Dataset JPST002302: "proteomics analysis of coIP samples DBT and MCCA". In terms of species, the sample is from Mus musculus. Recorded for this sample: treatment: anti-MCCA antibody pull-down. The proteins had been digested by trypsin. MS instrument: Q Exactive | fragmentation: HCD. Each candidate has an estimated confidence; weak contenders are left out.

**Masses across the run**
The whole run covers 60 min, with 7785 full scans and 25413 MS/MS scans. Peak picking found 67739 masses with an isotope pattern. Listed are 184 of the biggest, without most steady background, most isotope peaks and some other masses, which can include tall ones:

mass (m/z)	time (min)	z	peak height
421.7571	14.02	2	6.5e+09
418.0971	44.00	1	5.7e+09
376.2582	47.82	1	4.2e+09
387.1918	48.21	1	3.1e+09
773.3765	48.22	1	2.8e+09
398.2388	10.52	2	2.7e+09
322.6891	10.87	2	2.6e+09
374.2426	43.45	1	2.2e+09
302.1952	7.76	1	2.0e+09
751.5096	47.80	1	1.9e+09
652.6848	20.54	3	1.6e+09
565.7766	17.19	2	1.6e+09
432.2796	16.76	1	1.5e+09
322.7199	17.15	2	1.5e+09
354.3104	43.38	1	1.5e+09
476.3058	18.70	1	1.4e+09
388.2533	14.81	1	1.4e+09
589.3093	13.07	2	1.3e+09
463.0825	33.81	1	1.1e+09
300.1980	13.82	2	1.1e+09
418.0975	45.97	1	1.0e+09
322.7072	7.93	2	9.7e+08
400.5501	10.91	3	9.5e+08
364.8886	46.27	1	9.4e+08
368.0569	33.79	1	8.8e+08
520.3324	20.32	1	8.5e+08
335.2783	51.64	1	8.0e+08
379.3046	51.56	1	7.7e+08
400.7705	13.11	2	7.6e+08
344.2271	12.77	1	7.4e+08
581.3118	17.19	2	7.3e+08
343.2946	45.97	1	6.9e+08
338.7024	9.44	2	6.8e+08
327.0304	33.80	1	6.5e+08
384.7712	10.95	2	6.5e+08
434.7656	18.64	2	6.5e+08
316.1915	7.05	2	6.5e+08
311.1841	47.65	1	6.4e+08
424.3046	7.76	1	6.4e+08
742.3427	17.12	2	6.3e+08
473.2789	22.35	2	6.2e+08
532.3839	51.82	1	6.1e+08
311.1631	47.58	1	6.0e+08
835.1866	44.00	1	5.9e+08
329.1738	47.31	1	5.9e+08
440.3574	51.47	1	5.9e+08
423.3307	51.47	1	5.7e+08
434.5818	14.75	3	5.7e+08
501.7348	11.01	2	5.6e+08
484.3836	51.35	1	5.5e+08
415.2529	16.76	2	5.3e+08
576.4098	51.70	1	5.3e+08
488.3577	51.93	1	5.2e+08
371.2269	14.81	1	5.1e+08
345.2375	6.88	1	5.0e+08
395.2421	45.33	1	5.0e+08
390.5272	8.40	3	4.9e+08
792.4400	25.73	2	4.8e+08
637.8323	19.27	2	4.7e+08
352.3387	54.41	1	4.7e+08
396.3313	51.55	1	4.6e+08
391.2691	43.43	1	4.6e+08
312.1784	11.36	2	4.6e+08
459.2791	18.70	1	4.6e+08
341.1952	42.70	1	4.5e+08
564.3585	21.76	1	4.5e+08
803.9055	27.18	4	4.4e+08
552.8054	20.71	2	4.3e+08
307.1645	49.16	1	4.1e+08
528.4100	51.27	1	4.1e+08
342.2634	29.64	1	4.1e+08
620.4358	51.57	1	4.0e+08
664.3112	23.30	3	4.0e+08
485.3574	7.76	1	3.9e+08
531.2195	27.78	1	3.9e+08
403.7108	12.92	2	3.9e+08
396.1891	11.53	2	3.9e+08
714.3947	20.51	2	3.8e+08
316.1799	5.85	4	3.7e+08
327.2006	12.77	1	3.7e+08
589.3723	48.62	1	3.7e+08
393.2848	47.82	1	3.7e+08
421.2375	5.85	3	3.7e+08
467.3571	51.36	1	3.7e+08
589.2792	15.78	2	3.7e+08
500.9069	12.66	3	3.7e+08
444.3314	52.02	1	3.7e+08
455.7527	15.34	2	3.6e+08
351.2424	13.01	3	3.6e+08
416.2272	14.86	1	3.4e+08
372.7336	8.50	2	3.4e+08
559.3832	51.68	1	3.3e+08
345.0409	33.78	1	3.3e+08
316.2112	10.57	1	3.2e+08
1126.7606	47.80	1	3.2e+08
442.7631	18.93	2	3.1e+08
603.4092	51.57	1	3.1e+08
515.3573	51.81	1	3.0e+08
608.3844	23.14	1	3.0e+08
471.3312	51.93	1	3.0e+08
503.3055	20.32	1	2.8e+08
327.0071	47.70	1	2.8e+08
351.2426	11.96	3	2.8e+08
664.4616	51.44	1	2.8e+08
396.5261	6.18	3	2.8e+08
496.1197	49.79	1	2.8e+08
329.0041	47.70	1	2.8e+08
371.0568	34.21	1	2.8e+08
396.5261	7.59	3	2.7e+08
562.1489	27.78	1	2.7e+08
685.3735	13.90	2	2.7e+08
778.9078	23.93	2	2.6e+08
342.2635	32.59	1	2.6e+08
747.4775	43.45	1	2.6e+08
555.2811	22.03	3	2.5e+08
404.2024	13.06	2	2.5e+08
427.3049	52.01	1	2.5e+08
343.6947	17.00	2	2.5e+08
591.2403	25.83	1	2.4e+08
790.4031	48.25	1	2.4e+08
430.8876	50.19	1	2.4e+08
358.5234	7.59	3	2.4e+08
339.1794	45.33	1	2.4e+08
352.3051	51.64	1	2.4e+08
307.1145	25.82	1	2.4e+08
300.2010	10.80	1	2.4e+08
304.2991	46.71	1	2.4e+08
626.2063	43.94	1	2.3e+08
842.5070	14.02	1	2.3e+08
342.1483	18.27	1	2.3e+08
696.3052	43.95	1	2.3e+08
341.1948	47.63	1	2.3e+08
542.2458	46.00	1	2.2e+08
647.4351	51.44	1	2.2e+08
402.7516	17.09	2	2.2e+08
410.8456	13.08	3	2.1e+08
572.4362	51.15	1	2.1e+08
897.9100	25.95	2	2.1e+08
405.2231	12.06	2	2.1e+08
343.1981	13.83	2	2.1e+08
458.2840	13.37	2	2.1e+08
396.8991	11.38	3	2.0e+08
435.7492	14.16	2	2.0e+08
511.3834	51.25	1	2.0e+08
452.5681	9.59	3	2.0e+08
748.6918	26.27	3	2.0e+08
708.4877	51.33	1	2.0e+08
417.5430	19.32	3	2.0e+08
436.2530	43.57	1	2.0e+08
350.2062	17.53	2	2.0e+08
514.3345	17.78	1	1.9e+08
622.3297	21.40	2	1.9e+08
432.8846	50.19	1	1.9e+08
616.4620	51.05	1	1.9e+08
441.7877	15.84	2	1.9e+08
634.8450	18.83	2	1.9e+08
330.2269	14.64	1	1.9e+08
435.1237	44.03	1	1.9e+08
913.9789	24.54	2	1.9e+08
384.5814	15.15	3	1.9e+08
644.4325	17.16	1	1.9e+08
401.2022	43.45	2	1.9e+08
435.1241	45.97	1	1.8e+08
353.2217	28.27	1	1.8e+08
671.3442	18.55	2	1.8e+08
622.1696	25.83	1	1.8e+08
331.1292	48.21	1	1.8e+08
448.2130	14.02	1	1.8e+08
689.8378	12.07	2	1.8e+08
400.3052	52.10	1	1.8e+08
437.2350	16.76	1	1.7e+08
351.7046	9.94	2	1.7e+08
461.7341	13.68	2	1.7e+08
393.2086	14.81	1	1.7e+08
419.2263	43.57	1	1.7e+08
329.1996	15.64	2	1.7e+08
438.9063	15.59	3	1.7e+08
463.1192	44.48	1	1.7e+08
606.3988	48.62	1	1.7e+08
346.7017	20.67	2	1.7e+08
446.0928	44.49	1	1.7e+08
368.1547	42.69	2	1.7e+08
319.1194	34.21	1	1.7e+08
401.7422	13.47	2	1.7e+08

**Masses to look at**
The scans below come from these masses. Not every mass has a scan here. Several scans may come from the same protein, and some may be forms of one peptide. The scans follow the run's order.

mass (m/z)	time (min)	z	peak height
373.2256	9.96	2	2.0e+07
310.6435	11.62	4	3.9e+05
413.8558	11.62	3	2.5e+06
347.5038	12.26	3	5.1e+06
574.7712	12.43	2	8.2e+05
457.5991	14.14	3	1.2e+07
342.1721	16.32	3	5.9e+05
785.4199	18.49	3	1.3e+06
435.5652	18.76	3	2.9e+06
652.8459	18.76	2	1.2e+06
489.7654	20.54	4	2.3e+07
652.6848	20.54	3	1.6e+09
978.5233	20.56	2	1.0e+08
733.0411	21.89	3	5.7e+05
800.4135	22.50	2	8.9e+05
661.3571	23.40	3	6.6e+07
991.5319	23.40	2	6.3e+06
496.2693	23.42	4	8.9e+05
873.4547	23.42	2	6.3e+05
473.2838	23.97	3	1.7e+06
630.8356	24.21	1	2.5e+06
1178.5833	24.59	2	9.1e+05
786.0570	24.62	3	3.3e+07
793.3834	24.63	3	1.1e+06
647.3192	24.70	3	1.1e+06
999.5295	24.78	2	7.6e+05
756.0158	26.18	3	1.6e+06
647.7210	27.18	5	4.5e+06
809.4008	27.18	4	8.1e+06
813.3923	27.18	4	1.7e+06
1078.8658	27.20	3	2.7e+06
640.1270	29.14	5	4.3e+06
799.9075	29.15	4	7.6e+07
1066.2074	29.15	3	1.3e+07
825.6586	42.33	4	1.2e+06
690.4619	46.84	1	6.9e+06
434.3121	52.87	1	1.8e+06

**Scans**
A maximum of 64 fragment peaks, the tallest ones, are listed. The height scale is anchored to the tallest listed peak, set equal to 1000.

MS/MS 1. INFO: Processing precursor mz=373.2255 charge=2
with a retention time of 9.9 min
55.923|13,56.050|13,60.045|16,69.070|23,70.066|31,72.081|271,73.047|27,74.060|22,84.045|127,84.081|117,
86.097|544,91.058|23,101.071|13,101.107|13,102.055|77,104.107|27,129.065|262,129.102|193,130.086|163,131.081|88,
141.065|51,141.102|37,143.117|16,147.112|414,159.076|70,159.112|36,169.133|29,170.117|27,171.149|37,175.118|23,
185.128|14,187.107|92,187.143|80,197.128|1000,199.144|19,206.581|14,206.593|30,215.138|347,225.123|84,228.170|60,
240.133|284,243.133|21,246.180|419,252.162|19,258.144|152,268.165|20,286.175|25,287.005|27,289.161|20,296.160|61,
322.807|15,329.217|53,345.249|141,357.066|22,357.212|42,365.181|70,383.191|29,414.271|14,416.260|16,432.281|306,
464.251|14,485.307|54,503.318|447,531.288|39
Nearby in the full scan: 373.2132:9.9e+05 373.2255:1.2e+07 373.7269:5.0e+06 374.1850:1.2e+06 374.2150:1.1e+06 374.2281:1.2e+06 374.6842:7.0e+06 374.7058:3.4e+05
Marked peaks: 60.045 (imm. S); 72.081 (imm. V); 84.045 (imm. E-H2O); 84.081 (imm. K-NH3); 86.097 (imm. L/I); 101.107 (imm. K); 102.055 (a1); 129.102 (y1-H2O); 130.086 (y1-NH3); 131.081 (internal AS-CO); 141.065 (internal AS-H2O); 147.112 (y1); 159.076 (internal AS); 159.112 (internal SV-CO); 171.149 (internal VV-CO); 185.128 (internal IA); 187.107 (internal SV); 199.144 (internal VV); 215.138 (a2); 225.123 (b2-H2O); 228.170 (y2-H2O); 240.133 (internal ASV-H2O); 243.133 (b2); 246.180 (y2); 252.162 (y5++); 258.144 (internal ASV); 286.175 (a3); 296.160 (b3-H2O); 345.249 (y3); 357.212 (internal ASVV); 383.191 (b4-H2O); 414.271 (y4-H2O); 432.281 (y4); 485.307 (y5-H2O); 503.318 (y5)
What it could be:
1. EIASVVK, firm

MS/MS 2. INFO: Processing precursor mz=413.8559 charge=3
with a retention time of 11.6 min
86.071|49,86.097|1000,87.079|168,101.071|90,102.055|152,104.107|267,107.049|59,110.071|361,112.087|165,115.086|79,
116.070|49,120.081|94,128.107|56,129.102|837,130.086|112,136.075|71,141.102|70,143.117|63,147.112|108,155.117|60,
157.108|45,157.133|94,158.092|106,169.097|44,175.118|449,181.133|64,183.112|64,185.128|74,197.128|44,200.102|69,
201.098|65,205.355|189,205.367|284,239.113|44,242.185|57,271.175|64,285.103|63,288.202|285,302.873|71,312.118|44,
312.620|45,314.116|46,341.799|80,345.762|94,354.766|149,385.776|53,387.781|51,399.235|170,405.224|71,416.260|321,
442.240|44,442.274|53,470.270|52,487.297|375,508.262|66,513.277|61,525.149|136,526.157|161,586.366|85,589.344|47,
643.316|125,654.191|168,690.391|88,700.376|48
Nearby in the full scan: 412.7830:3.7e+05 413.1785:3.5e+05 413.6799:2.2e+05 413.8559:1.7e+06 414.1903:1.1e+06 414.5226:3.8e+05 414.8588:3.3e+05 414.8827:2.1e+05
Marked peaks: 86.097 (imm. L/I); 101.071 (imm. Q); 102.055 (imm. E); 112.087 (imm. R-NH3); 157.108 (y1-H2O); 158.092 (y1-NH3); 175.118 (y1); 242.185 (b2); 271.175 (y2-NH3); 288.202 (y2); 399.235 (y3-NH3); 416.260 (y3); 470.270 (y4-NH3); 487.297 (y4); 525.149 (b4); 586.366 (y5); 654.191 (b5)
What it could be:
1. LKDDEVAQLR, carrying an iron(III) ion in place of three protons (+52.911 Da) at an undetermined site, good

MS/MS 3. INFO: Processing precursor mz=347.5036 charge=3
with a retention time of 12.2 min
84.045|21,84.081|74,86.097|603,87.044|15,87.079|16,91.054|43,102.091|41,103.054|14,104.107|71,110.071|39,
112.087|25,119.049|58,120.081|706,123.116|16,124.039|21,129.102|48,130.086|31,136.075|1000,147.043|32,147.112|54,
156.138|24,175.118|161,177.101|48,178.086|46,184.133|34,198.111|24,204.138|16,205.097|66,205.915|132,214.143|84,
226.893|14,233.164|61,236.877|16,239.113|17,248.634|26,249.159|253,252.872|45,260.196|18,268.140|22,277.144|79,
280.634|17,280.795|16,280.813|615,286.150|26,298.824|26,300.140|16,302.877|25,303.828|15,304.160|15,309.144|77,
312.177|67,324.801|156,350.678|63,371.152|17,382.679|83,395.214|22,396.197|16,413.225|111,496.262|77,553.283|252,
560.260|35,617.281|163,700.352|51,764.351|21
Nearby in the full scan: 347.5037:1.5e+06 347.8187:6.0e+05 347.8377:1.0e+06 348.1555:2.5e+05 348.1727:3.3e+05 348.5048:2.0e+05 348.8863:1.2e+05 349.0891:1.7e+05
Marked peaks: 86.097 (imm. L/I); 110.071 (imm. H); 112.087 (imm. R-NH3); 120.081 (imm. F); 136.075 (imm. Y); 175.118 (y1); 177.101 (internal FG-CO); 198.111 (y3-H2O++); 205.097 (internal FG); 239.113 (internal TH); 248.634 (y4-CH4SO++); 249.159 (a2); 277.144 (y5-CH4SO++); 280.634 (y4++); 300.140 (y5-H2O++); 309.144 (y5++); 312.177 (y2); 350.678 (y6-CH4SO++); 382.679 (y6++); 395.214 (y3-H2O); 396.197 (y3-NH3); 413.225 (y3); 496.262 (y4-CH4SO); 553.283 (y5-CH4SO); 560.260 (y4); 617.281 (y5); 700.352 (y6-CH4SO); 764.351 (y6)
What it could be:
1. YIFGM(+15.99)THR, firm

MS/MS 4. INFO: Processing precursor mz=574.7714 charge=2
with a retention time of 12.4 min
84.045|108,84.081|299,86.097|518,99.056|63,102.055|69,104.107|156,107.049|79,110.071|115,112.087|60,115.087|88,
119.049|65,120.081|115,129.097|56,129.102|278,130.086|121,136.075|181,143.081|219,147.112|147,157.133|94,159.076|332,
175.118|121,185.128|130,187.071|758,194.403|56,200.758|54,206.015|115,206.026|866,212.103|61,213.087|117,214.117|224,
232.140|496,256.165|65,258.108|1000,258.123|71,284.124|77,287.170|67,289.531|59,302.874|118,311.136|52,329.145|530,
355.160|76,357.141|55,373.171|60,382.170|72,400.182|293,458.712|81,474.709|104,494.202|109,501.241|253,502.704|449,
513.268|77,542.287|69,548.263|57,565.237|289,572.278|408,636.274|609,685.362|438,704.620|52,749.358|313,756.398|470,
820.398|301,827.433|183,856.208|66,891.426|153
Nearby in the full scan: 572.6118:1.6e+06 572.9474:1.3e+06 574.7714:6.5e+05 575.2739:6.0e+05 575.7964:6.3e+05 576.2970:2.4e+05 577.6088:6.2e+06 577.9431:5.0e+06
Marked peaks: 86.097 (imm. L/I); 112.087 (imm. R-NH3); 115.087 (internal AA-CO); 143.081 (internal AA); 157.133 (internal AL-CO); 159.076 (a2); 175.118 (y1); 185.128 (internal AL); 187.071 (b2); 214.117 (internal AAA); 232.140 (y2); 256.165 (internal AAL); 258.108 (b3); 311.136 (b4-H2O); 329.145 (b4); 382.170 (b5-H2O); 400.182 (b5); 494.202 (y4); 501.241 (y5-CH4SO); 513.268 (b6); 565.237 (y5); 572.278 (y6-CH4SO); 636.274 (y6); 685.362 (y7-CH4SO); 749.358 (y7); 756.398 (y8-CH4SO); 820.398 (y8); 827.433 (y9-CH4SO); 891.426 (y9)
What it could be:
1. DAAAALAAM(+15.99)N(+0.98)GR, firm

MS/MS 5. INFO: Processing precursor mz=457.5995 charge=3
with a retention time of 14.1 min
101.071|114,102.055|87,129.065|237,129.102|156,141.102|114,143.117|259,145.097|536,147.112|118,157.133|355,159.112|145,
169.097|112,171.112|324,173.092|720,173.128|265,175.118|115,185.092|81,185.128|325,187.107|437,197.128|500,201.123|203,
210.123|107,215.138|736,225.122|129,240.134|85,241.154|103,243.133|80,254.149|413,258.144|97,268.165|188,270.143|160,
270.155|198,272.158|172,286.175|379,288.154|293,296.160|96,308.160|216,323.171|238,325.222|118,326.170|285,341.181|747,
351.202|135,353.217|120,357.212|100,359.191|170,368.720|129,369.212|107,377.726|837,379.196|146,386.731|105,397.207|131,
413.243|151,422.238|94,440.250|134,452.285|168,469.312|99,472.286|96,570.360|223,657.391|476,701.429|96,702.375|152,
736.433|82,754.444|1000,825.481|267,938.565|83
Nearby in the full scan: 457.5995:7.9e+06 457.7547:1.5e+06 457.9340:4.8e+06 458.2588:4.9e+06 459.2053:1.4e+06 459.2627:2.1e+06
Marked peaks: nothing assigned
What it could be: no confident match

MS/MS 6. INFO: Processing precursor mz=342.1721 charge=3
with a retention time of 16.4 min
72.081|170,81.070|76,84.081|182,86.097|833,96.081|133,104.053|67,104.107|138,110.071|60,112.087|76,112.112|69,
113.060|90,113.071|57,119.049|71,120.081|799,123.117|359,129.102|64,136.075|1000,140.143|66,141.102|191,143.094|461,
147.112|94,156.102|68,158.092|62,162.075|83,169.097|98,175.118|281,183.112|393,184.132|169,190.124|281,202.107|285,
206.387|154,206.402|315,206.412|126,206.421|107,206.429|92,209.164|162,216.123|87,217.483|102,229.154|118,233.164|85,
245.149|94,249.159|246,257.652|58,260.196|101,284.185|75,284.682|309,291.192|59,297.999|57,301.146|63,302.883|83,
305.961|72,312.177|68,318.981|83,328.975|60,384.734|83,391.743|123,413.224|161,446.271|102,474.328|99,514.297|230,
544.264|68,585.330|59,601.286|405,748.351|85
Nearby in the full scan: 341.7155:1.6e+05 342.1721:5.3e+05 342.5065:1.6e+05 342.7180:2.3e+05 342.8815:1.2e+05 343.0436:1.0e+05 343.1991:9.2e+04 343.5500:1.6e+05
Against scan 3, the neutral mass is about 15.99 Da lighter. The peaks in common include that scan's y1, y2 and y3. Moved by the same mass, divided by the ion's charge: that scan's y4 to 544.264, y5 to 601.286, y5++ to 301.146, y6 to 748.351.
Marked peaks: 86.097 (imm. L/I); 104.053 (imm. M); 110.071 (imm. H); 112.087 (imm. R-NH3); 120.081 (imm. F); 136.075 (imm. Y); 158.092 (y1-NH3); 175.118 (y1); 249.159 (a2); 301.146 (y5++); 312.177 (y2); 413.224 (y3); 544.264 (y4); 601.286 (y5); 748.351 (y6)
What it could be:
1. YIFGMTHR, firm

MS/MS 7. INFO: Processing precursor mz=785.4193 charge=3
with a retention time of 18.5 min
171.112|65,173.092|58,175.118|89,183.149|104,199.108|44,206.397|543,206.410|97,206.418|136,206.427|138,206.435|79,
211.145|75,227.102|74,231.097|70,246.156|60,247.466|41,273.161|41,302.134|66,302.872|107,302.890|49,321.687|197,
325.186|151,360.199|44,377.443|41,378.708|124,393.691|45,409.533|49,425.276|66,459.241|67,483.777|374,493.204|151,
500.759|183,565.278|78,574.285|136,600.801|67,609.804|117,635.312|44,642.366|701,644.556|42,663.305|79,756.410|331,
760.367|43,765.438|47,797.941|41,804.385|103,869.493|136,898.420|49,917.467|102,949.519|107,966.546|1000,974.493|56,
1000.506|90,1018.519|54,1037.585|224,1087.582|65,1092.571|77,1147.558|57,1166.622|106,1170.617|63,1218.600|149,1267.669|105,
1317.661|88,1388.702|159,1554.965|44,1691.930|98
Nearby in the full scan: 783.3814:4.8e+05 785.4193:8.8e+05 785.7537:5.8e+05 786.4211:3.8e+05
Marked peaks: 171.112 (b2); 175.118 (y1); 183.149 (internal PL-CO); 199.108 (internal PT); 211.145 (internal PL); 227.102 (internal PE); 231.097 (internal TE); 273.161 (y4++); 302.134 (internal TEA); 321.687 (y5++); 325.186 (internal PLN); 360.199 (y3); 378.708 (y6++); 425.276 (internal PTLL); 483.777 (y8++); 493.204 (internal PEEH); 635.312 (a6); 642.366 (y5); 663.305 (b6); 756.410 (y6); 760.367 (b7); 797.941 (y14++); 869.493 (y7); 949.519 (y8-NH3); 966.546 (y8); 974.493 (b9); 1037.585 (y9); 1087.582 (b10); 1092.571 (y19++); 1166.622 (y10); 1170.617 (b11-H2O); 1267.669 (y11); 1317.661 (b12); 1388.702 (b13); 1691.930 (y15)
What it could be:
1. VAPEEHPTLLTEAPLNPK(+57.02)ANR, good

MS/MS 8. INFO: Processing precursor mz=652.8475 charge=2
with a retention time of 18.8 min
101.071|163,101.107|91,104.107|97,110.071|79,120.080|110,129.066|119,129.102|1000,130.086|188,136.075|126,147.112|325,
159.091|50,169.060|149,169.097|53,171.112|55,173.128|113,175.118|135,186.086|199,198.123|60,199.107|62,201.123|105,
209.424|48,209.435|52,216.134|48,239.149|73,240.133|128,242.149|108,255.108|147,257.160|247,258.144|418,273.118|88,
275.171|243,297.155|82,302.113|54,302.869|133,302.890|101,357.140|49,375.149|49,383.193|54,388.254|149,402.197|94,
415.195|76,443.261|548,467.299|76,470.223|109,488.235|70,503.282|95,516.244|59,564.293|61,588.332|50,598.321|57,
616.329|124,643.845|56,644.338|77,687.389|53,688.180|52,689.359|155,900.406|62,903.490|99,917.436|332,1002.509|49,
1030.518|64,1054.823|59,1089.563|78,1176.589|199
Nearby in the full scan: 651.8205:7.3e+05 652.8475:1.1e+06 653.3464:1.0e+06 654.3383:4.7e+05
Marked peaks: 101.071 (imm. Q); 101.107 (a1); 129.102 (y1-H2O); 130.086 (y1-NH3); 147.112 (y1); 159.091 (imm. W); 198.123 (b2-H2O); 199.107 (b2-NH3); 216.134 (b2); 257.160 (y2-H2O); 258.144 (y2-NH3); 275.171 (y2); 375.149 (internal SADT); 388.254 (y3); 402.197 (b4); 415.195 (internal LWD); 503.282 (y4); 516.244 (internal DTLW); 588.332 (a6); 598.321 (b6-H2O); 616.329 (b6); 643.845 (precursor-H2O++); 689.359 (y5); 900.406 (b8-NH3); 903.490 (y7); 917.436 (b8); 1030.518 (b9); 1089.563 (y9); 1176.589 (y10)
What it could be:
1. KSADTLWDIQK, firm

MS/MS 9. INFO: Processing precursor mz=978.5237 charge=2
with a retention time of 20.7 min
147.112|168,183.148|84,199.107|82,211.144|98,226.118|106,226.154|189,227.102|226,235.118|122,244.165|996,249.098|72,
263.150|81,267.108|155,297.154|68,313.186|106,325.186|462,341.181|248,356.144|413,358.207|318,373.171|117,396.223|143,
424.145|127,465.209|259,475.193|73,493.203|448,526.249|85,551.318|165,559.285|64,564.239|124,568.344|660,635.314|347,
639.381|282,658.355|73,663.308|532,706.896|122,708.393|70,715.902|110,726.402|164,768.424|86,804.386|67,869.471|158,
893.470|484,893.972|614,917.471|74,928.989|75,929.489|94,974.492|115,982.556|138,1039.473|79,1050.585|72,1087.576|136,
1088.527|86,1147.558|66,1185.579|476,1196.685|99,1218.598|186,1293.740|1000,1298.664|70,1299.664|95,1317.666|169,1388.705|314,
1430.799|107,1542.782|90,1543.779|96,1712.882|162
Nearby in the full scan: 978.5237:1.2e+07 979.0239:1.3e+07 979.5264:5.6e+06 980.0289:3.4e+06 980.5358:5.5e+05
Against scan 7, this peptide measures about 398.20 Da lighter. Recurring here: scan 7's b6, b9, b10, b12 and b13. Shifted by that mass: scan 7's y5 to 244.165 (y2 here), y6 to 358.207 (y3 here), y8 to 568.344 (y5 here), y9 to 639.381 (y6 here), y10 to 768.424 (y7 here).
Marked peaks: 147.112 (y1); 183.148 (internal PL-CO); 199.107 (internal PT); 211.144 (internal PL); 226.154 (y2-H2O); 227.102 (internal PE); 235.118 (internal HP); 244.165 (y2); 249.098 (internal EH-H2O); 267.108 (internal EH); 325.186 (internal PLN); 341.181 (y3-NH3); 356.144 (internal PEE); 358.207 (y3); 396.223 (internal APLN); 465.209 (internal EHPT); 493.203 (internal PEEH); 526.249 (b5); 551.318 (y5-NH3); 568.344 (y5); 635.314 (a6); 639.381 (y6); 663.308 (b6); 706.896 (y13-H2O++); 715.902 (y13++); 768.424 (y7); 869.471 (y8); 893.470 (y16++); 893.972 (y16++ M+1); 928.989 (y17++); 929.489 (y17++ M+1); 974.492 (b9); 982.556 (y9); 1087.576 (b10); 1196.685 (y11); 1293.740 (y12); 1299.664 (b12-H2O); 1317.666 (b12); 1388.705 (b13); 1430.799 (y13); 1712.882 (b16)
What it could be:
1. VAPEEHPTLLTEAPLNPK, firm

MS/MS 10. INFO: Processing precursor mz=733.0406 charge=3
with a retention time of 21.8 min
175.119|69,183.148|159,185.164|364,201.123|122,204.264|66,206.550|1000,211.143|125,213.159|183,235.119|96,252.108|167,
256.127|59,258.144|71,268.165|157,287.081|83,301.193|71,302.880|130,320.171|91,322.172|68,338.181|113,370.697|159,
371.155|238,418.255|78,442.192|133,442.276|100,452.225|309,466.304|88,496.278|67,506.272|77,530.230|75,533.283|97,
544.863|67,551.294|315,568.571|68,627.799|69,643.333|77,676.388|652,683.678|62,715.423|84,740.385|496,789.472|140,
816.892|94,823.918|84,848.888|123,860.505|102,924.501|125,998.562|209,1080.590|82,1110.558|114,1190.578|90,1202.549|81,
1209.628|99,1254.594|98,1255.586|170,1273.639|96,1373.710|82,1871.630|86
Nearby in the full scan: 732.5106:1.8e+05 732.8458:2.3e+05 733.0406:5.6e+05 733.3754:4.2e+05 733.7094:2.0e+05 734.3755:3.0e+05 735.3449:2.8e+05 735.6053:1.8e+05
Marked peaks: 175.119 (y1); 201.123 (b2); 320.171 (b3-H2O); 322.172 (y5++); 338.181 (b3); 370.697 (y6++); 442.276 (y4-CH4SO); 452.225 (b4); 506.272 (y4); 533.283 (b5-H2O); 551.294 (b5); 643.333 (y5); 676.388 (y6-CH4SO); 740.385 (y6); 789.472 (y7-CH4SO); 823.918 (y14++); 860.505 (y8-CH4SO); 924.501 (b8); 1080.590 (y10-CH4SO); 1110.558 (b10); 1209.628 (y11-CH4SO)
What it could be:
1. VTHNVPIYEGYALPHAIM(+15.99)R, firm

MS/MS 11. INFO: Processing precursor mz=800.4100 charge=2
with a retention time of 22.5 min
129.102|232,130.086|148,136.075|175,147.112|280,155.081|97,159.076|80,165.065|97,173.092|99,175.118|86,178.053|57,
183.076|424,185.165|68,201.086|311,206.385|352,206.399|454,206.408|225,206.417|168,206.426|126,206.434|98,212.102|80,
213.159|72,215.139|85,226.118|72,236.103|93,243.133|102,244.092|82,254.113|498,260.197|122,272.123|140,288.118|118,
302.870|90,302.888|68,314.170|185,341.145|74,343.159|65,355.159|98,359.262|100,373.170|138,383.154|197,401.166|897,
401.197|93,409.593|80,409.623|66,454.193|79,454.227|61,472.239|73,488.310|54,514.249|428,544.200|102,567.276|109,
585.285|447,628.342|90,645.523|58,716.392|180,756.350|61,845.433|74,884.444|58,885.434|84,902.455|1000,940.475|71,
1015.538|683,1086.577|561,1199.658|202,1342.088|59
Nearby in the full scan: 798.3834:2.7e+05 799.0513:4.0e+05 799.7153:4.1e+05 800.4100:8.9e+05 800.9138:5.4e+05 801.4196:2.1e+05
Marked peaks: 129.102 (y1-H2O); 130.086 (y1-NH3); 147.112 (y1); 159.076 (internal SA); 173.092 (a2); 183.076 (b2-H2O); 185.165 (internal VL-CO); 201.086 (b2); 213.159 (internal VL); 215.139 (internal EL-CO); 243.133 (internal EL); 244.092 (internal EN); 254.113 (b3-H2O); 260.197 (y2); 272.123 (b3); 288.118 (internal SAE); 314.170 (internal AEL); 343.159 (internal NEV); 359.262 (y3); 373.170 (a4); 383.154 (b4-H2O); 401.166 (b4); 488.310 (y4); 514.249 (b5); 567.276 (b6-H2O); 585.285 (b6); 716.392 (y6); 845.433 (y7); 885.434 (y8-NH3); 902.455 (y8); 1015.538 (y9); 1086.577 (y10); 1199.658 (y11)
What it could be:
1. (+42.01)-ASAELALGENNEVLK, good

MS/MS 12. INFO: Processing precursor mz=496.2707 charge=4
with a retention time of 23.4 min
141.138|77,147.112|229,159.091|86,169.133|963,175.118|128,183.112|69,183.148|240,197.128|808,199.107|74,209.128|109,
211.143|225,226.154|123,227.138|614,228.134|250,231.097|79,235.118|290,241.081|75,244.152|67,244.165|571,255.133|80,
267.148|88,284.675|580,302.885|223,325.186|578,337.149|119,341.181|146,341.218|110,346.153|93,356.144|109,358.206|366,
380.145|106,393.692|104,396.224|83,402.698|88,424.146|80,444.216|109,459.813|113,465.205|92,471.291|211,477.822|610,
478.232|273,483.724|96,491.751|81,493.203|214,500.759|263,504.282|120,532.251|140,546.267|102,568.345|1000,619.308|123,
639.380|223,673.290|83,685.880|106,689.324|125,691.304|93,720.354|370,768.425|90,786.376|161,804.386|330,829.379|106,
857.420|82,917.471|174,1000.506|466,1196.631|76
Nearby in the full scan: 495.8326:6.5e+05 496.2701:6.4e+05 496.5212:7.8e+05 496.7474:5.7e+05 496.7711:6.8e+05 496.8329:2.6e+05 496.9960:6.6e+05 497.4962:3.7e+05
Compared with scan 9, the neutral mass is about 26.02 Da heavier. Recurring here: that scan's y1, y2, y3, y5, y6 and y7. Moved by the same mass: scan 9's b6 to 689.324, b9 to 1000.506.
Marked peaks: 147.112 (y1); 169.133 (a2); 183.148 (internal PL-CO); 197.128 (b2); 199.107 (internal PT); 211.143 (internal PL); 226.154 (y2-H2O); 227.138 (y2-NH3); 228.134 (internal LN); 231.097 (internal TE); 235.118 (internal HP); 244.165 (y2); 284.675 (y5++); 325.186 (internal PLN); 341.181 (y3-NH3); 356.144 (internal PEE); 358.206 (y3); 393.692 (b7++); 396.224 (internal APLN); 444.216 (b8++); 465.205 (internal EHPT); 471.291 (y4); 491.751 (b9-H2O++); 493.203 (internal PEEH); 500.759 (b9++); 568.345 (y5); 639.380 (y6); 689.324 (b6); 691.304 (internal PEEHPT); 768.425 (y7); 786.376 (b7); 1000.506 (b9); 1196.631 (b11-H2O)
What it could be:
1. (+26.02)-VAPEEHPTLLTEAPLNPK, good

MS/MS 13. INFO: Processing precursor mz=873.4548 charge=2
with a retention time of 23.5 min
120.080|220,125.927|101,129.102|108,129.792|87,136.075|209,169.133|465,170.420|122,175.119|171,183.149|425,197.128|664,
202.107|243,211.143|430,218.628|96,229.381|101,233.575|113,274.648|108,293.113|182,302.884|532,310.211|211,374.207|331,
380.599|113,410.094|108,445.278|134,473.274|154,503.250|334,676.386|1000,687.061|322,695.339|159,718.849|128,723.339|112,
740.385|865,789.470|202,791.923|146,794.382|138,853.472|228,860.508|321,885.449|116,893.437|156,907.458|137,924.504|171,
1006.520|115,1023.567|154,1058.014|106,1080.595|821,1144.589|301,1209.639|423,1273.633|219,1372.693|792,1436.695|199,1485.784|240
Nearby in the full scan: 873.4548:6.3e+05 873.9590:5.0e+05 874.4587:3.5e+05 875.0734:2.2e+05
Marked peaks: 136.075 (imm. Y); 169.133 (a2); 175.119 (y1); 197.128 (b2); 310.211 (b3); 374.207 (internal PIY); 445.278 (a4); 473.274 (b4); 503.250 (internal PIYE); 676.386 (y6-CH4SO); 718.849 (y12++); 740.385 (y6); 789.470 (y7-CH4SO); 853.472 (y7); 860.508 (y8-CH4SO); 893.437 (b8); 924.504 (y8); 1006.520 (b9); 1023.567 (y9-CH4SO); 1080.595 (y10-CH4SO); 1144.589 (y10); 1209.639 (y11-CH4SO); 1273.633 (y11); 1372.693 (y12-CH4SO); 1436.695 (y12); 1485.784 (y13-CH4SO)
What it could be:
1. VPIYEGYALPHAIM(+15.99)R, good
2. VPIYEGYALP(+15.99)HAIMR, speculative
The fragments leave the site open.

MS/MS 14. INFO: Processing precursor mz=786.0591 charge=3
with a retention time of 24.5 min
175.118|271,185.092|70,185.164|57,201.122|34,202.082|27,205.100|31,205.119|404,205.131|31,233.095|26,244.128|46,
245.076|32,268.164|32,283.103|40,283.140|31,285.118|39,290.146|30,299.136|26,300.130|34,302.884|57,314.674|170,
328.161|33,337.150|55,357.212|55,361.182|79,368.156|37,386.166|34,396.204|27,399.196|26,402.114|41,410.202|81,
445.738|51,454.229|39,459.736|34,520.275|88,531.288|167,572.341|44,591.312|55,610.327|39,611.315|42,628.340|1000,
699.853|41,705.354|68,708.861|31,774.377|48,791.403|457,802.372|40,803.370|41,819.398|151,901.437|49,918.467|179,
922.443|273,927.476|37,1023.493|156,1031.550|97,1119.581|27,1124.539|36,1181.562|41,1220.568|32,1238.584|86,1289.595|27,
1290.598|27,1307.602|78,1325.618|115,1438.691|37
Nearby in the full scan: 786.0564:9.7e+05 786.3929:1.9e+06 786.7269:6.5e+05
Marked peaks: 175.118 (y1); 201.122 (internal LS); 202.082 (internal SGG); 205.100 (internal TM-CO); 233.095 (internal TM); 244.128 (b2); 268.164 (internal PGI); 290.146 (y2); 300.130 (internal ANN); 314.674 (y6++); 328.161 (internal NNV); 357.212 (b3); 361.182 (y3); 396.204 (y7++); 399.196 (internal ANNV); 410.202 (b7++); 454.229 (internal PGIAD); 459.736 (b8++); 520.275 (b4); 531.288 (y5); 591.312 (b5); 610.327 (y6-H2O); 611.315 (y6-NH3); 628.340 (y6); 705.354 (b6); 708.861 (b14-H2O++); 774.377 (y7-NH3); 791.403 (y7); 802.372 (b7-NH3); 803.370 (b7-NH3 M+1); 819.398 (b7); 901.437 (b8-NH3); 918.467 (b8); 922.443 (y8); 1023.493 (y9); 1031.550 (b9); 1124.539 (y10); 1181.562 (y11); 1220.568 (y12-H2O); 1238.584 (y12); 1307.602 (y13-H2O); 1325.618 (y13); 1438.691 (y14)
What it could be:
1. KDLYANNVLSGGTTMYPGIADR, firm

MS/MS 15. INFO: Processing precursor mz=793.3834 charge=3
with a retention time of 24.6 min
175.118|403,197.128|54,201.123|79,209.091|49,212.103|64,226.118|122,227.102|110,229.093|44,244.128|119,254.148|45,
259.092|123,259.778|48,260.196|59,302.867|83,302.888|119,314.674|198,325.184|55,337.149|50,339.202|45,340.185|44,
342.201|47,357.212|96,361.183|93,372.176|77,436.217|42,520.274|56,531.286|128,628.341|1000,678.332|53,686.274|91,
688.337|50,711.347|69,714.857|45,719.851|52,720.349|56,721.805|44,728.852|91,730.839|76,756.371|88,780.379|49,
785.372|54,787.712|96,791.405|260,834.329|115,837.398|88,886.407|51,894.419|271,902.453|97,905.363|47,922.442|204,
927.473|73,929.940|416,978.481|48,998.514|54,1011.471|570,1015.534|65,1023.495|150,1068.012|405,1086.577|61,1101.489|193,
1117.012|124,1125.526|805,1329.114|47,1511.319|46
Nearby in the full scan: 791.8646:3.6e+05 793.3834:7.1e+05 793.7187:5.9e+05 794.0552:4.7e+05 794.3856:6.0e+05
Marked peaks: nothing assigned
What it could be: no peptide assigned

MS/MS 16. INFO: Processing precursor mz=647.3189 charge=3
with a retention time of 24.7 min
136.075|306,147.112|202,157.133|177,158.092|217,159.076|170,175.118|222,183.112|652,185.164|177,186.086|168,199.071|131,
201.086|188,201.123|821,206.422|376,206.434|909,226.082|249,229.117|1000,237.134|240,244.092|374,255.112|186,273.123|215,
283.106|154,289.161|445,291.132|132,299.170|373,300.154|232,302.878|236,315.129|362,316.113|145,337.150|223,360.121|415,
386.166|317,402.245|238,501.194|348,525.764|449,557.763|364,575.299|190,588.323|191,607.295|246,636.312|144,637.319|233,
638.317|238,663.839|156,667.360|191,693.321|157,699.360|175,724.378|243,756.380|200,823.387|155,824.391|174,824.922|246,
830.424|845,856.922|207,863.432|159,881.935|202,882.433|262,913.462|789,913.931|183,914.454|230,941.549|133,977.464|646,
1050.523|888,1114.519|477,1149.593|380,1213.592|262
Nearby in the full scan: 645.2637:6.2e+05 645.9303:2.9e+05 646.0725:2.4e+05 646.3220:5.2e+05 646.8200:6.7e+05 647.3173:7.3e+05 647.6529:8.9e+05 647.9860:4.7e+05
Marked peaks: 158.092 (y1-NH3); 175.118 (y1); 201.123 (a2); 229.117 (b2); 289.161 (y3); 299.170 (internal NAI); 300.154 (b3); 315.129 (internal AEN); 316.113 (internal DAE); 386.166 (internal AENA); 402.245 (y4); 525.764 (y10-CH4SO++); 557.763 (y10++); 575.299 (y11-CH4SO++); 588.323 (y5); 607.295 (y11++); 663.839 (y12++); 667.360 (y13-CH4SO++); 699.360 (y13++); 724.378 (y14-CH4SO++); 756.380 (y14++); 830.424 (y8); 881.935 (y17-CH4SO++); 882.433 (y17-CH4SO++ M+1); 913.462 (y9-CH4SO); 913.931 (y17++); 977.464 (y9); 1050.523 (y10-CH4SO); 1114.519 (y10); 1149.593 (y11-CH4SO); 1213.592 (y11)
What it could be:
1. LDAENAIVHM(+15.99)GGQWLGGR, firm

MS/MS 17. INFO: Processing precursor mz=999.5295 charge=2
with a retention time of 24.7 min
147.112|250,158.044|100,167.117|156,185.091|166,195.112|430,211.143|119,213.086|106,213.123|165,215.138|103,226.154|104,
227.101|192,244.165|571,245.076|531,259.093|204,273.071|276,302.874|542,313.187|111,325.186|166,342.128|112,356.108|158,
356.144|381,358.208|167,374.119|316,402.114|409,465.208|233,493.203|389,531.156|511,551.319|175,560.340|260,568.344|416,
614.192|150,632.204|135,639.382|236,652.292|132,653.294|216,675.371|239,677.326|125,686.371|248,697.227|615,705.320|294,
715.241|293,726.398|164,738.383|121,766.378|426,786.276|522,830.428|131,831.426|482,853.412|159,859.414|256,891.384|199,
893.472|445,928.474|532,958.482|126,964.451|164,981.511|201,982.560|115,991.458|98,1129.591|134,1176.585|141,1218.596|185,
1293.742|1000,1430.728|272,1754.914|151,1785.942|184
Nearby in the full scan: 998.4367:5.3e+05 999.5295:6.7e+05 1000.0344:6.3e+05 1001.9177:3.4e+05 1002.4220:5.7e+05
Compared with scan 9, this peptide measures about 42.01 Da heavier. Shared peaks include that scan's y1, y2, y3, y5, y6, y9, y12 and y16++. Moved by the same mass: that scan's b6 to 705.320, b10 to 1129.591, b13 to 1430.728, b16 to 1754.914.
Marked peaks: 147.112 (y1); 195.112 (b2-H2O); 213.123 (b2); 226.154 (y2-H2O); 244.165 (y2); 325.186 (internal PLN); 356.144 (internal PEE); 358.208 (y3); 465.208 (internal EHPT); 493.203 (internal PEEH); 551.319 (y5-NH3); 568.344 (y5); 639.382 (y6); 677.326 (a6); 705.320 (b6); 893.472 (y16++); 982.560 (y9); 1129.591 (b10); 1293.742 (y12); 1430.728 (b13); 1754.914 (b16); 1785.942 (y16)
What it could be:
1. (+42.01)-VAPEEHPTLLTEAPLNPK, fair

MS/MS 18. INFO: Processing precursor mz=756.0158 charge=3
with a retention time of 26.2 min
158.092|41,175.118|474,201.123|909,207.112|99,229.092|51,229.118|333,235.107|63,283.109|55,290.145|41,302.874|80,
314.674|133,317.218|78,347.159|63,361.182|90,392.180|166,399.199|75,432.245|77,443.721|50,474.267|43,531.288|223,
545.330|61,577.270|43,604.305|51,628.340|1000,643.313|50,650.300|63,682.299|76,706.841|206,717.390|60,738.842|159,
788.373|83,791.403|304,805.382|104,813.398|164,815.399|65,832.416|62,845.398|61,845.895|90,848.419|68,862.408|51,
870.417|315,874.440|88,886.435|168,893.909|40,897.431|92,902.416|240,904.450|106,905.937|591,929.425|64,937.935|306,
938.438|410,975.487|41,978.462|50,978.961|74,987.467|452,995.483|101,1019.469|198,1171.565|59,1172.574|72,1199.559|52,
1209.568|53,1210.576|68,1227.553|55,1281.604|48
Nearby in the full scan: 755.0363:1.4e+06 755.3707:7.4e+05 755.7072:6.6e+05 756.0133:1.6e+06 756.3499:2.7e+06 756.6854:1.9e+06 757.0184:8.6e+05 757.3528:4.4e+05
Marked peaks: nothing assigned
What it could be: no reliable match

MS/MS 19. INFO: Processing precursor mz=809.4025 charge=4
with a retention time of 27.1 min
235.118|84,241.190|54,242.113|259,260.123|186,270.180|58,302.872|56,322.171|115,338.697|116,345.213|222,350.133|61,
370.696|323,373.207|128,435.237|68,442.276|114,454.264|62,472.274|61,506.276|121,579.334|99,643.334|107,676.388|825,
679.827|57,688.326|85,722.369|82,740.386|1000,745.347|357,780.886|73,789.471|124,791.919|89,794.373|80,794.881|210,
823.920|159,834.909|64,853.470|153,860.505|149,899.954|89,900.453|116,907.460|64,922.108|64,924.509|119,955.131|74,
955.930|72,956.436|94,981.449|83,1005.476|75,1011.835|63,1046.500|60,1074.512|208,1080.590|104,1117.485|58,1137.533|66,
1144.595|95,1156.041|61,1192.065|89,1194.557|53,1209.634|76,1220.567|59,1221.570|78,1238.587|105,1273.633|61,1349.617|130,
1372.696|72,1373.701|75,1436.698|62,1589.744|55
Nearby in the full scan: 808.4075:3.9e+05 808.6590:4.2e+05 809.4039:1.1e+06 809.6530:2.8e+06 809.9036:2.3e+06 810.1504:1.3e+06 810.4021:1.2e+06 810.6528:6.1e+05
Against scan 10, the neutral mass is about 1037.48 Da heavier. The peaks in common include that scan's y4, y5, y5++, y6, y6++ and y14++. Moved by the same mass: that scan's b2 to 1238.587 (b13 here).
Marked peaks: 235.118 (internal PH); 242.113 (b3-H2O); 260.123 (b3); 270.180 (internal GIV); 322.171 (y5++); 338.697 (y6-CH4SO++); 345.213 (a4); 350.133 (internal YEG); 370.696 (y6++); 373.207 (b4); 435.237 (y3); 442.276 (y4-CH4SO); 454.264 (b5-H2O); 472.274 (b5); 506.276 (y4); 579.334 (y5-CH4SO); 643.334 (y5); 676.388 (y6-CH4SO); 688.326 (b14++); 722.369 (b7); 740.386 (y6); 745.347 (b15++); 789.471 (y7-CH4SO); 791.919 (y14-CH4SO++); 794.881 (b16++); 823.920 (y14++); 853.470 (y7); 860.505 (y8-CH4SO); 899.954 (b18++); 900.453 (b18++ M+1); 924.509 (y8); 981.449 (b10); 1074.512 (b21++); 1080.590 (y10-CH4SO); 1137.533 (b12); 1144.595 (y10); 1156.041 (b22++); 1209.634 (y11-CH4SO); 1220.567 (b13-H2O); 1221.570 (b13-H2O M+1); 1238.587 (b13); 1273.633 (y11); 1372.696 (y12-CH4SO); 1373.701 (y12-CH4SO M+1); 1436.698 (y12)
What it could be:
1. TTGIVLDSGDGVTHNVPIYEGYALPHAIM(+15.99)R and a sodium ion in place of a proton (+21.982 Da), position not fixed by the fragments, good

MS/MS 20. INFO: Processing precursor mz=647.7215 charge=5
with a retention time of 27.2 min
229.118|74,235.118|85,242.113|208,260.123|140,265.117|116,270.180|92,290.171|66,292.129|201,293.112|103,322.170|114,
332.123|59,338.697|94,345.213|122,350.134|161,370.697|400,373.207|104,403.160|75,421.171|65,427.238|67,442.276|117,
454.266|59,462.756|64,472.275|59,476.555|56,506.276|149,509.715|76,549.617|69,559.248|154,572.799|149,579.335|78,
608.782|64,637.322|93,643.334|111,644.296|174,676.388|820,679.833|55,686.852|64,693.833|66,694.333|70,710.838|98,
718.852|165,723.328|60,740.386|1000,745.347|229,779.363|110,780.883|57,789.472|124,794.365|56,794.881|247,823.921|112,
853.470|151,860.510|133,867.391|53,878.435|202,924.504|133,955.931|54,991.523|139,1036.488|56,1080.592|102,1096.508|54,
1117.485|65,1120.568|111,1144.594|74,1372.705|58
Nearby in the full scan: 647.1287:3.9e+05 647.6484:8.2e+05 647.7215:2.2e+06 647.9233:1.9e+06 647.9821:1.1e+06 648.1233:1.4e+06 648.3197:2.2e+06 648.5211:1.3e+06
Marked peaks: 235.118 (internal PH); 242.113 (b3-H2O); 260.123 (b3); 265.117 (internal YE-CO); 270.180 (internal GIV); 290.171 (y5-CH4SO++); 292.129 (internal GYA); 293.112 (internal YE); 322.170 (y5++); 332.123 (internal YEG-H2O); 338.697 (y6-CH4SO++); 345.213 (a4); 350.134 (internal YEG); 370.697 (y6++); 373.207 (b4); 421.171 (internal EGYA); 427.238 (y7++); 442.276 (y4-CH4SO); 454.266 (b5-H2O); 462.756 (y8++); 472.275 (b5); 506.276 (y4); 549.617 (y14+++); 572.799 (y10++); 579.335 (y5-CH4SO); 637.322 (y11++); 643.334 (y5); 676.388 (y6-CH4SO); 686.852 (y12-CH4SO++); 718.852 (y12++); 740.386 (y6); 745.347 (b15++); 789.472 (y7-CH4SO); 794.881 (b16++); 823.921 (y14++); 853.470 (y7); 860.510 (y8-CH4SO); 924.504 (y8); 1080.592 (y10-CH4SO); 1144.594 (y10); 1372.705 (y12-CH4SO)
What it could be:
1. TTGIVLDSGDGVTHNVPIYEGYALPHAIM(+15.99)R with a sodium ion in place of a proton (+21.982 Da); the site is not settled, tentative

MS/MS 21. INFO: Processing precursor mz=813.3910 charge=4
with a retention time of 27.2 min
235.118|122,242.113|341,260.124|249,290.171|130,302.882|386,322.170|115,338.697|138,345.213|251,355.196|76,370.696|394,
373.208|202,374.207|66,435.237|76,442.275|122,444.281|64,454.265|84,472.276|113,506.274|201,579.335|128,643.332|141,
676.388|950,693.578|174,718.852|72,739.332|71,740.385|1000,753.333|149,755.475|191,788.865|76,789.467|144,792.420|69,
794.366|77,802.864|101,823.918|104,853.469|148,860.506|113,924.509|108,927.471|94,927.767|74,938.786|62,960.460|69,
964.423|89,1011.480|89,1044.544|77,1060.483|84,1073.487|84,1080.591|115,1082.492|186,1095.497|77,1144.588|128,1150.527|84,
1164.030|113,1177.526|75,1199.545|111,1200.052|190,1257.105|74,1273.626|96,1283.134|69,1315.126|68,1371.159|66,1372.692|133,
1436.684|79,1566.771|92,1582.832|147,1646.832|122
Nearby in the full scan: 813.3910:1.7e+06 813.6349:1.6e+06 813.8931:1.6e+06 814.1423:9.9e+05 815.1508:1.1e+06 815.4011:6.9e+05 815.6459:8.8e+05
Relative to scan 19, this peptide measures about 15.95 Da heavier. Recurring here: that scan's y6, y6++, y7, y8, y10, y11, y12 and y14++. Moved by the same mass, divided by the ion's charge: that scan's b15++ to 753.333, b16++ to 802.864, b21++ to 1082.492, b22++ to 1164.030.
Marked peaks: 235.118 (internal PH); 242.113 (b3-H2O); 260.124 (b3); 290.171 (y5-CH4SO++); 322.170 (y5++); 338.697 (y6-CH4SO++); 345.213 (a4); 355.196 (b4-H2O); 370.696 (y6++); 373.208 (b4); 374.207 (internal PIY); 435.237 (y3); 442.275 (y4-CH4SO); 444.281 (a5); 454.265 (b5-H2O); 472.276 (b5); 506.274 (y4); 579.335 (y5-CH4SO); 643.332 (y5); 676.388 (y6-CH4SO); 718.852 (y12++); 740.385 (y6); 753.333 (b15++); 789.467 (y7-CH4SO); 802.864 (b16++); 823.918 (y14++); 853.469 (y7); 860.506 (y8-CH4SO); 924.509 (y8); 1073.487 (b21-H2O++); 1080.591 (y10-CH4SO); 1082.492 (b21++); 1144.588 (y10); 1164.030 (b22++); 1199.545 (b23++); 1200.052 (b23++ M+1); 1257.105 (y23++); 1273.626 (y11); 1372.692 (y12-CH4SO); 1436.684 (y12); 1582.832 (y14-CH4SO); 1646.832 (y14)
What it could be:
1. TTGIVLDSGDGVTHNVPIYEGYALPHAIM(+15.99)R plus a calcium ion in place of two protons (+37.947 Da), site not determined, good

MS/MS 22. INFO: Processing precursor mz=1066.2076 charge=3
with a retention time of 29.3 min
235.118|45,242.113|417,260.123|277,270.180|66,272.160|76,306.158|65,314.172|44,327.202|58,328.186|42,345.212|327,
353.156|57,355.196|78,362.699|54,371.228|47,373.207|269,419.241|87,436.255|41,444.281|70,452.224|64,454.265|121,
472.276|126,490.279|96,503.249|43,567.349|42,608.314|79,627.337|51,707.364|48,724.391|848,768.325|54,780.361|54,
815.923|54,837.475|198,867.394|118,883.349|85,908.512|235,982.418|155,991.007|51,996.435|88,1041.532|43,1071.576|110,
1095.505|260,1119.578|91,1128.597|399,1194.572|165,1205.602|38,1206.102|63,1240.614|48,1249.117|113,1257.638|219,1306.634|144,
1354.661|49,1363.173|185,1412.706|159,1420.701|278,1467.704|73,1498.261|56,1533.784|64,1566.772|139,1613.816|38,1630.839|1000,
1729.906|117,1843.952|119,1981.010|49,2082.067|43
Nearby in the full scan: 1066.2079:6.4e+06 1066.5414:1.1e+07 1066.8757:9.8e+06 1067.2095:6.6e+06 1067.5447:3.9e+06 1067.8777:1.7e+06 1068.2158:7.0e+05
Against scan 19, the neutral mass is about 37.98 Da lighter. Recurring here: that scan's b3, b4 and b5.
Marked peaks: 235.118 (internal PH); 242.113 (b3-H2O); 260.123 (b3); 270.180 (internal GIV); 272.160 (internal TGI); 306.158 (y2); 314.172 (y5++); 328.186 (internal VLD); 345.212 (a4); 353.156 (internal THN); 355.196 (b4-H2O); 362.699 (y6++); 371.228 (internal TGIV); 373.207 (b4); 419.241 (y3); 444.281 (a5); 452.224 (internal VTHN); 454.265 (b5-H2O); 472.276 (b5); 490.279 (y4); 503.249 (internal PIYE); 567.349 (b6-H2O); 627.337 (y5); 707.364 (y6-NH3); 724.391 (y6); 815.923 (y14++); 837.475 (y7); 908.512 (y8); 991.007 (y17++); 1041.532 (y18++); 1071.576 (y9); 1119.578 (y20++); 1128.597 (y10); 1205.602 (y22++); 1206.102 (y22++ M+1); 1240.614 (y11-NH3); 1249.117 (y23++); 1257.638 (y11); 1306.634 (y24++); 1354.661 (y25-NH3++); 1363.173 (y25++); 1412.706 (y26++); 1420.701 (y12); 1467.704 (b15); 1533.784 (y13); 1566.772 (b16); 1613.816 (y14-NH3); 1630.839 (y14); 1729.906 (y15); 1843.952 (y16); 1981.010 (y17); 2082.067 (y18)
What it could be:
1. TTGIVLDSGDGVTHNVPIYEGYALPHAIMR, firm

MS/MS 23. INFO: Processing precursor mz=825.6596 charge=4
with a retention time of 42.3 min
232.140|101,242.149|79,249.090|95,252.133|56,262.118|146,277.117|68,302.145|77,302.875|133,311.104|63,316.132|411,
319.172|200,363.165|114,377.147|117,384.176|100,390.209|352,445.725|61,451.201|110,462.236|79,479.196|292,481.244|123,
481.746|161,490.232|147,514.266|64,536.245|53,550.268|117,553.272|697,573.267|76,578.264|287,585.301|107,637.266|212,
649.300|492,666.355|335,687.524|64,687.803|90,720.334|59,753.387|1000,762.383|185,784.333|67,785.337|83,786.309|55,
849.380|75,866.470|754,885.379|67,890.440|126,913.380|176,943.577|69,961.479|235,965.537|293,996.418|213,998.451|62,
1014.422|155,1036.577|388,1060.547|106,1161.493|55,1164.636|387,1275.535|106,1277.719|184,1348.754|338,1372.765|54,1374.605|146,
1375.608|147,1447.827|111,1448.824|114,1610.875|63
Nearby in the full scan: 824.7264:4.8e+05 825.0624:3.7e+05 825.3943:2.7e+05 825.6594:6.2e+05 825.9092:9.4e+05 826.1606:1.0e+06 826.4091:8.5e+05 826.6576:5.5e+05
Marked peaks: 232.140 (y2); 242.149 (internal QI); 262.118 (internal FN); 277.117 (internal FE); 302.145 (y3-NH3); 311.104 (internal M(+15.99)Y); 316.132 (internal PAM(+15.99)); 319.172 (y3); 363.165 (internal TFN); 390.209 (y4); 462.236 (internal TFNV); 479.196 (internal PAM(+15.99)Y); 536.245 (y5-NH3); 553.272 (y5); 578.264 (internal PAM(+15.99)YV); 637.266 (b5); 649.300 (internal PAM(+15.99)YVA); 666.355 (y6); 753.387 (y7); 784.333 (b6); 866.470 (y8); 885.379 (a7); 913.380 (b7); 965.537 (y9); 996.418 (b8-H2O); 1014.422 (b8); 1036.577 (y10); 1161.493 (b9); 1164.636 (y11); 1275.535 (b10); 1277.719 (y12); 1348.754 (y13); 1374.605 (b11); 1375.608 (b11 M+1); 1447.827 (y14); 1448.824 (y14 M+1); 1610.875 (y15)
What it could be:
1. M(+31.99)TQIMFETFNVPAM(+15.99)YVAIQAVLSLYASGR, tentative
2. MTQIM(+31.99)FETFNVPAM(+15.99)YVAIQAVLSLYASGR, tentative
3. M(+31.99)TQIMFETFNVP(+15.99)AMYVAIQAVLSLYASGR, speculative
The fragments leave the site open.

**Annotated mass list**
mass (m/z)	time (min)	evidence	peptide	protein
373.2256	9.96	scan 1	EIASVVK	Got2
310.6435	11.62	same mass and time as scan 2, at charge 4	LKDDEVAQLR with an iron(III) ion in place of three protons (+52.911 Da) (unlocalised)	Ldhb
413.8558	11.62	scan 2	LKDDEVAQLR, carrying an iron(III) ion in place of three protons (+52.911 Da) at an undetermined site	Ldhb
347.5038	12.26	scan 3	YIFGM(+15.99)THR	Ndufa9
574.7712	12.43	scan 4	DAAAALAAM(+15.99)N(+0.98)GR	Tial1
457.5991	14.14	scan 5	no label	-
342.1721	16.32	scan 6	YIFGMTHR	Ndufa9
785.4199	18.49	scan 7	VAPEEHPTLLTEAPLNPK(+57.02)ANR	Actc1 (or a close relative)
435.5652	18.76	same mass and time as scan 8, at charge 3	KSADTLWDIQK	Ldhb
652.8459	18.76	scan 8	KSADTLWDIQK	Ldhb
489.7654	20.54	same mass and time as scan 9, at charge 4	VAPEEHPTLLTEAPLNPK	Actc1 (or a close relative)
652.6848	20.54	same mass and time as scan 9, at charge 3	VAPEEHPTLLTEAPLNPK	Actc1 (or a close relative)
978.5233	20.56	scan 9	VAPEEHPTLLTEAPLNPK	Actc1 (or a close relative)
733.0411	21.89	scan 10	VTHNVPIYEGYALPHAIM(+15.99)R	Actc1 (or a close relative)
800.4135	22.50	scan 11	(+42.01)-ASAELALGENNEVLK	Got2
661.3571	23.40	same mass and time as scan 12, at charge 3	(+26.02)-VAPEEHPTLLTEAPLNPK	Actc1 (or a close relative)
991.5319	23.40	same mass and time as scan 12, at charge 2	(+26.02)-VAPEEHPTLLTEAPLNPK	Actc1 (or a close relative)
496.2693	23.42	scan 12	(+26.02)-VAPEEHPTLLTEAPLNPK	Actc1 (or a close relative)
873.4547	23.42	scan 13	VPIYEGYALPHAIM(+15.99)R (site uncertain)	Actc1 (or a close relative)
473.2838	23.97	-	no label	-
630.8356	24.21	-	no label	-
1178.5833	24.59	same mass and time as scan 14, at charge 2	KDLYANNVLSGGTTMYPGIADR	Actc1 (or a close relative)
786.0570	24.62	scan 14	KDLYANNVLSGGTTMYPGIADR	Actc1 (or a close relative)
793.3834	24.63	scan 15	no label	-
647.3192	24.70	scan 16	LDAENAIVHM(+15.99)GGQWLGGR	Tial1
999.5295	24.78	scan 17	(+42.01)-VAPEEHPTLLTEAPLNPK (uncertain)	Actc1 (or a close relative), if the peptide is right
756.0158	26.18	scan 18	no label	-
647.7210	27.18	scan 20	TTGIVLDSGDGVTHNVPIYEGYALPHAIM(+15.99)R + a sodium ion in place of a proton (+21.982 Da) (site open) (only a guess)	Actc1 (or a close relative), if the peptide is right
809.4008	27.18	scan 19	TTGIVLDSGDGVTHNVPIYEGYALPHAIM(+15.99)R + a sodium ion in place of a proton (+21.982 Da) (site open)	Actc1 (or a close relative)
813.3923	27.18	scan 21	TTGIVLDSGDGVTHNVPIYEGYALPHAIM(+15.99)R with a calcium ion in place of two protons (+37.947 Da); the site is not settled	Actc1 (or a close relative)
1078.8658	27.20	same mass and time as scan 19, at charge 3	TTGIVLDSGDGVTHNVPIYEGYALPHAIM(+15.99)R and a sodium ion in place of a proton (+21.982 Da), position not fixed by the fragments	Actc1 (or a close relative)
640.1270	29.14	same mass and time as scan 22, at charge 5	TTGIVLDSGDGVTHNVPIYEGYALPHAIMR	Actc1 (or a close relative)
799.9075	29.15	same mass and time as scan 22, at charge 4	TTGIVLDSGDGVTHNVPIYEGYALPHAIMR	Actc1 (or a close relative)
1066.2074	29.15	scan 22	TTGIVLDSGDGVTHNVPIYEGYALPHAIMR	Actc1 (or a close relative)
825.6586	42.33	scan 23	M(+31.99)TQIMFETFNVPAM(+15.99)YVAIQAVLSLYASGR (site uncertain)	Actc1 (or a close relative)
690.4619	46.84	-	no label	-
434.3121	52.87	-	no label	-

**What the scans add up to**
- Scans 1 and 11: 2 peptides of Aspartate aminotransferase, mitochondrial (Got2, P05202). These scans cover residues 108-122 and 228-234 of its 430 residues.
- Scans 2 and 8: 2 peptides of L-lactate dehydrogenase B chain (Ldhb, P16125). These scans cover residues 309-329 of its 334 residues.
- Scans 4 and 16: 2 peptides of Nucleolysin TIAR (Tial1, P70318). These scans cover residues 77-88 and 166-183 of its 392 residues.
- Scans 7, 9, 10, 12, 13, 14, 19, 21, 22 and 23: 7 peptides of Actin, alpha cardiac muscle 1 (Actc1, P68033). These scans cover residues 98-118, 121-179 and 293-314 of its 377 residues. Each could also come from a close relative. Scans 17 and 20 may belong here too.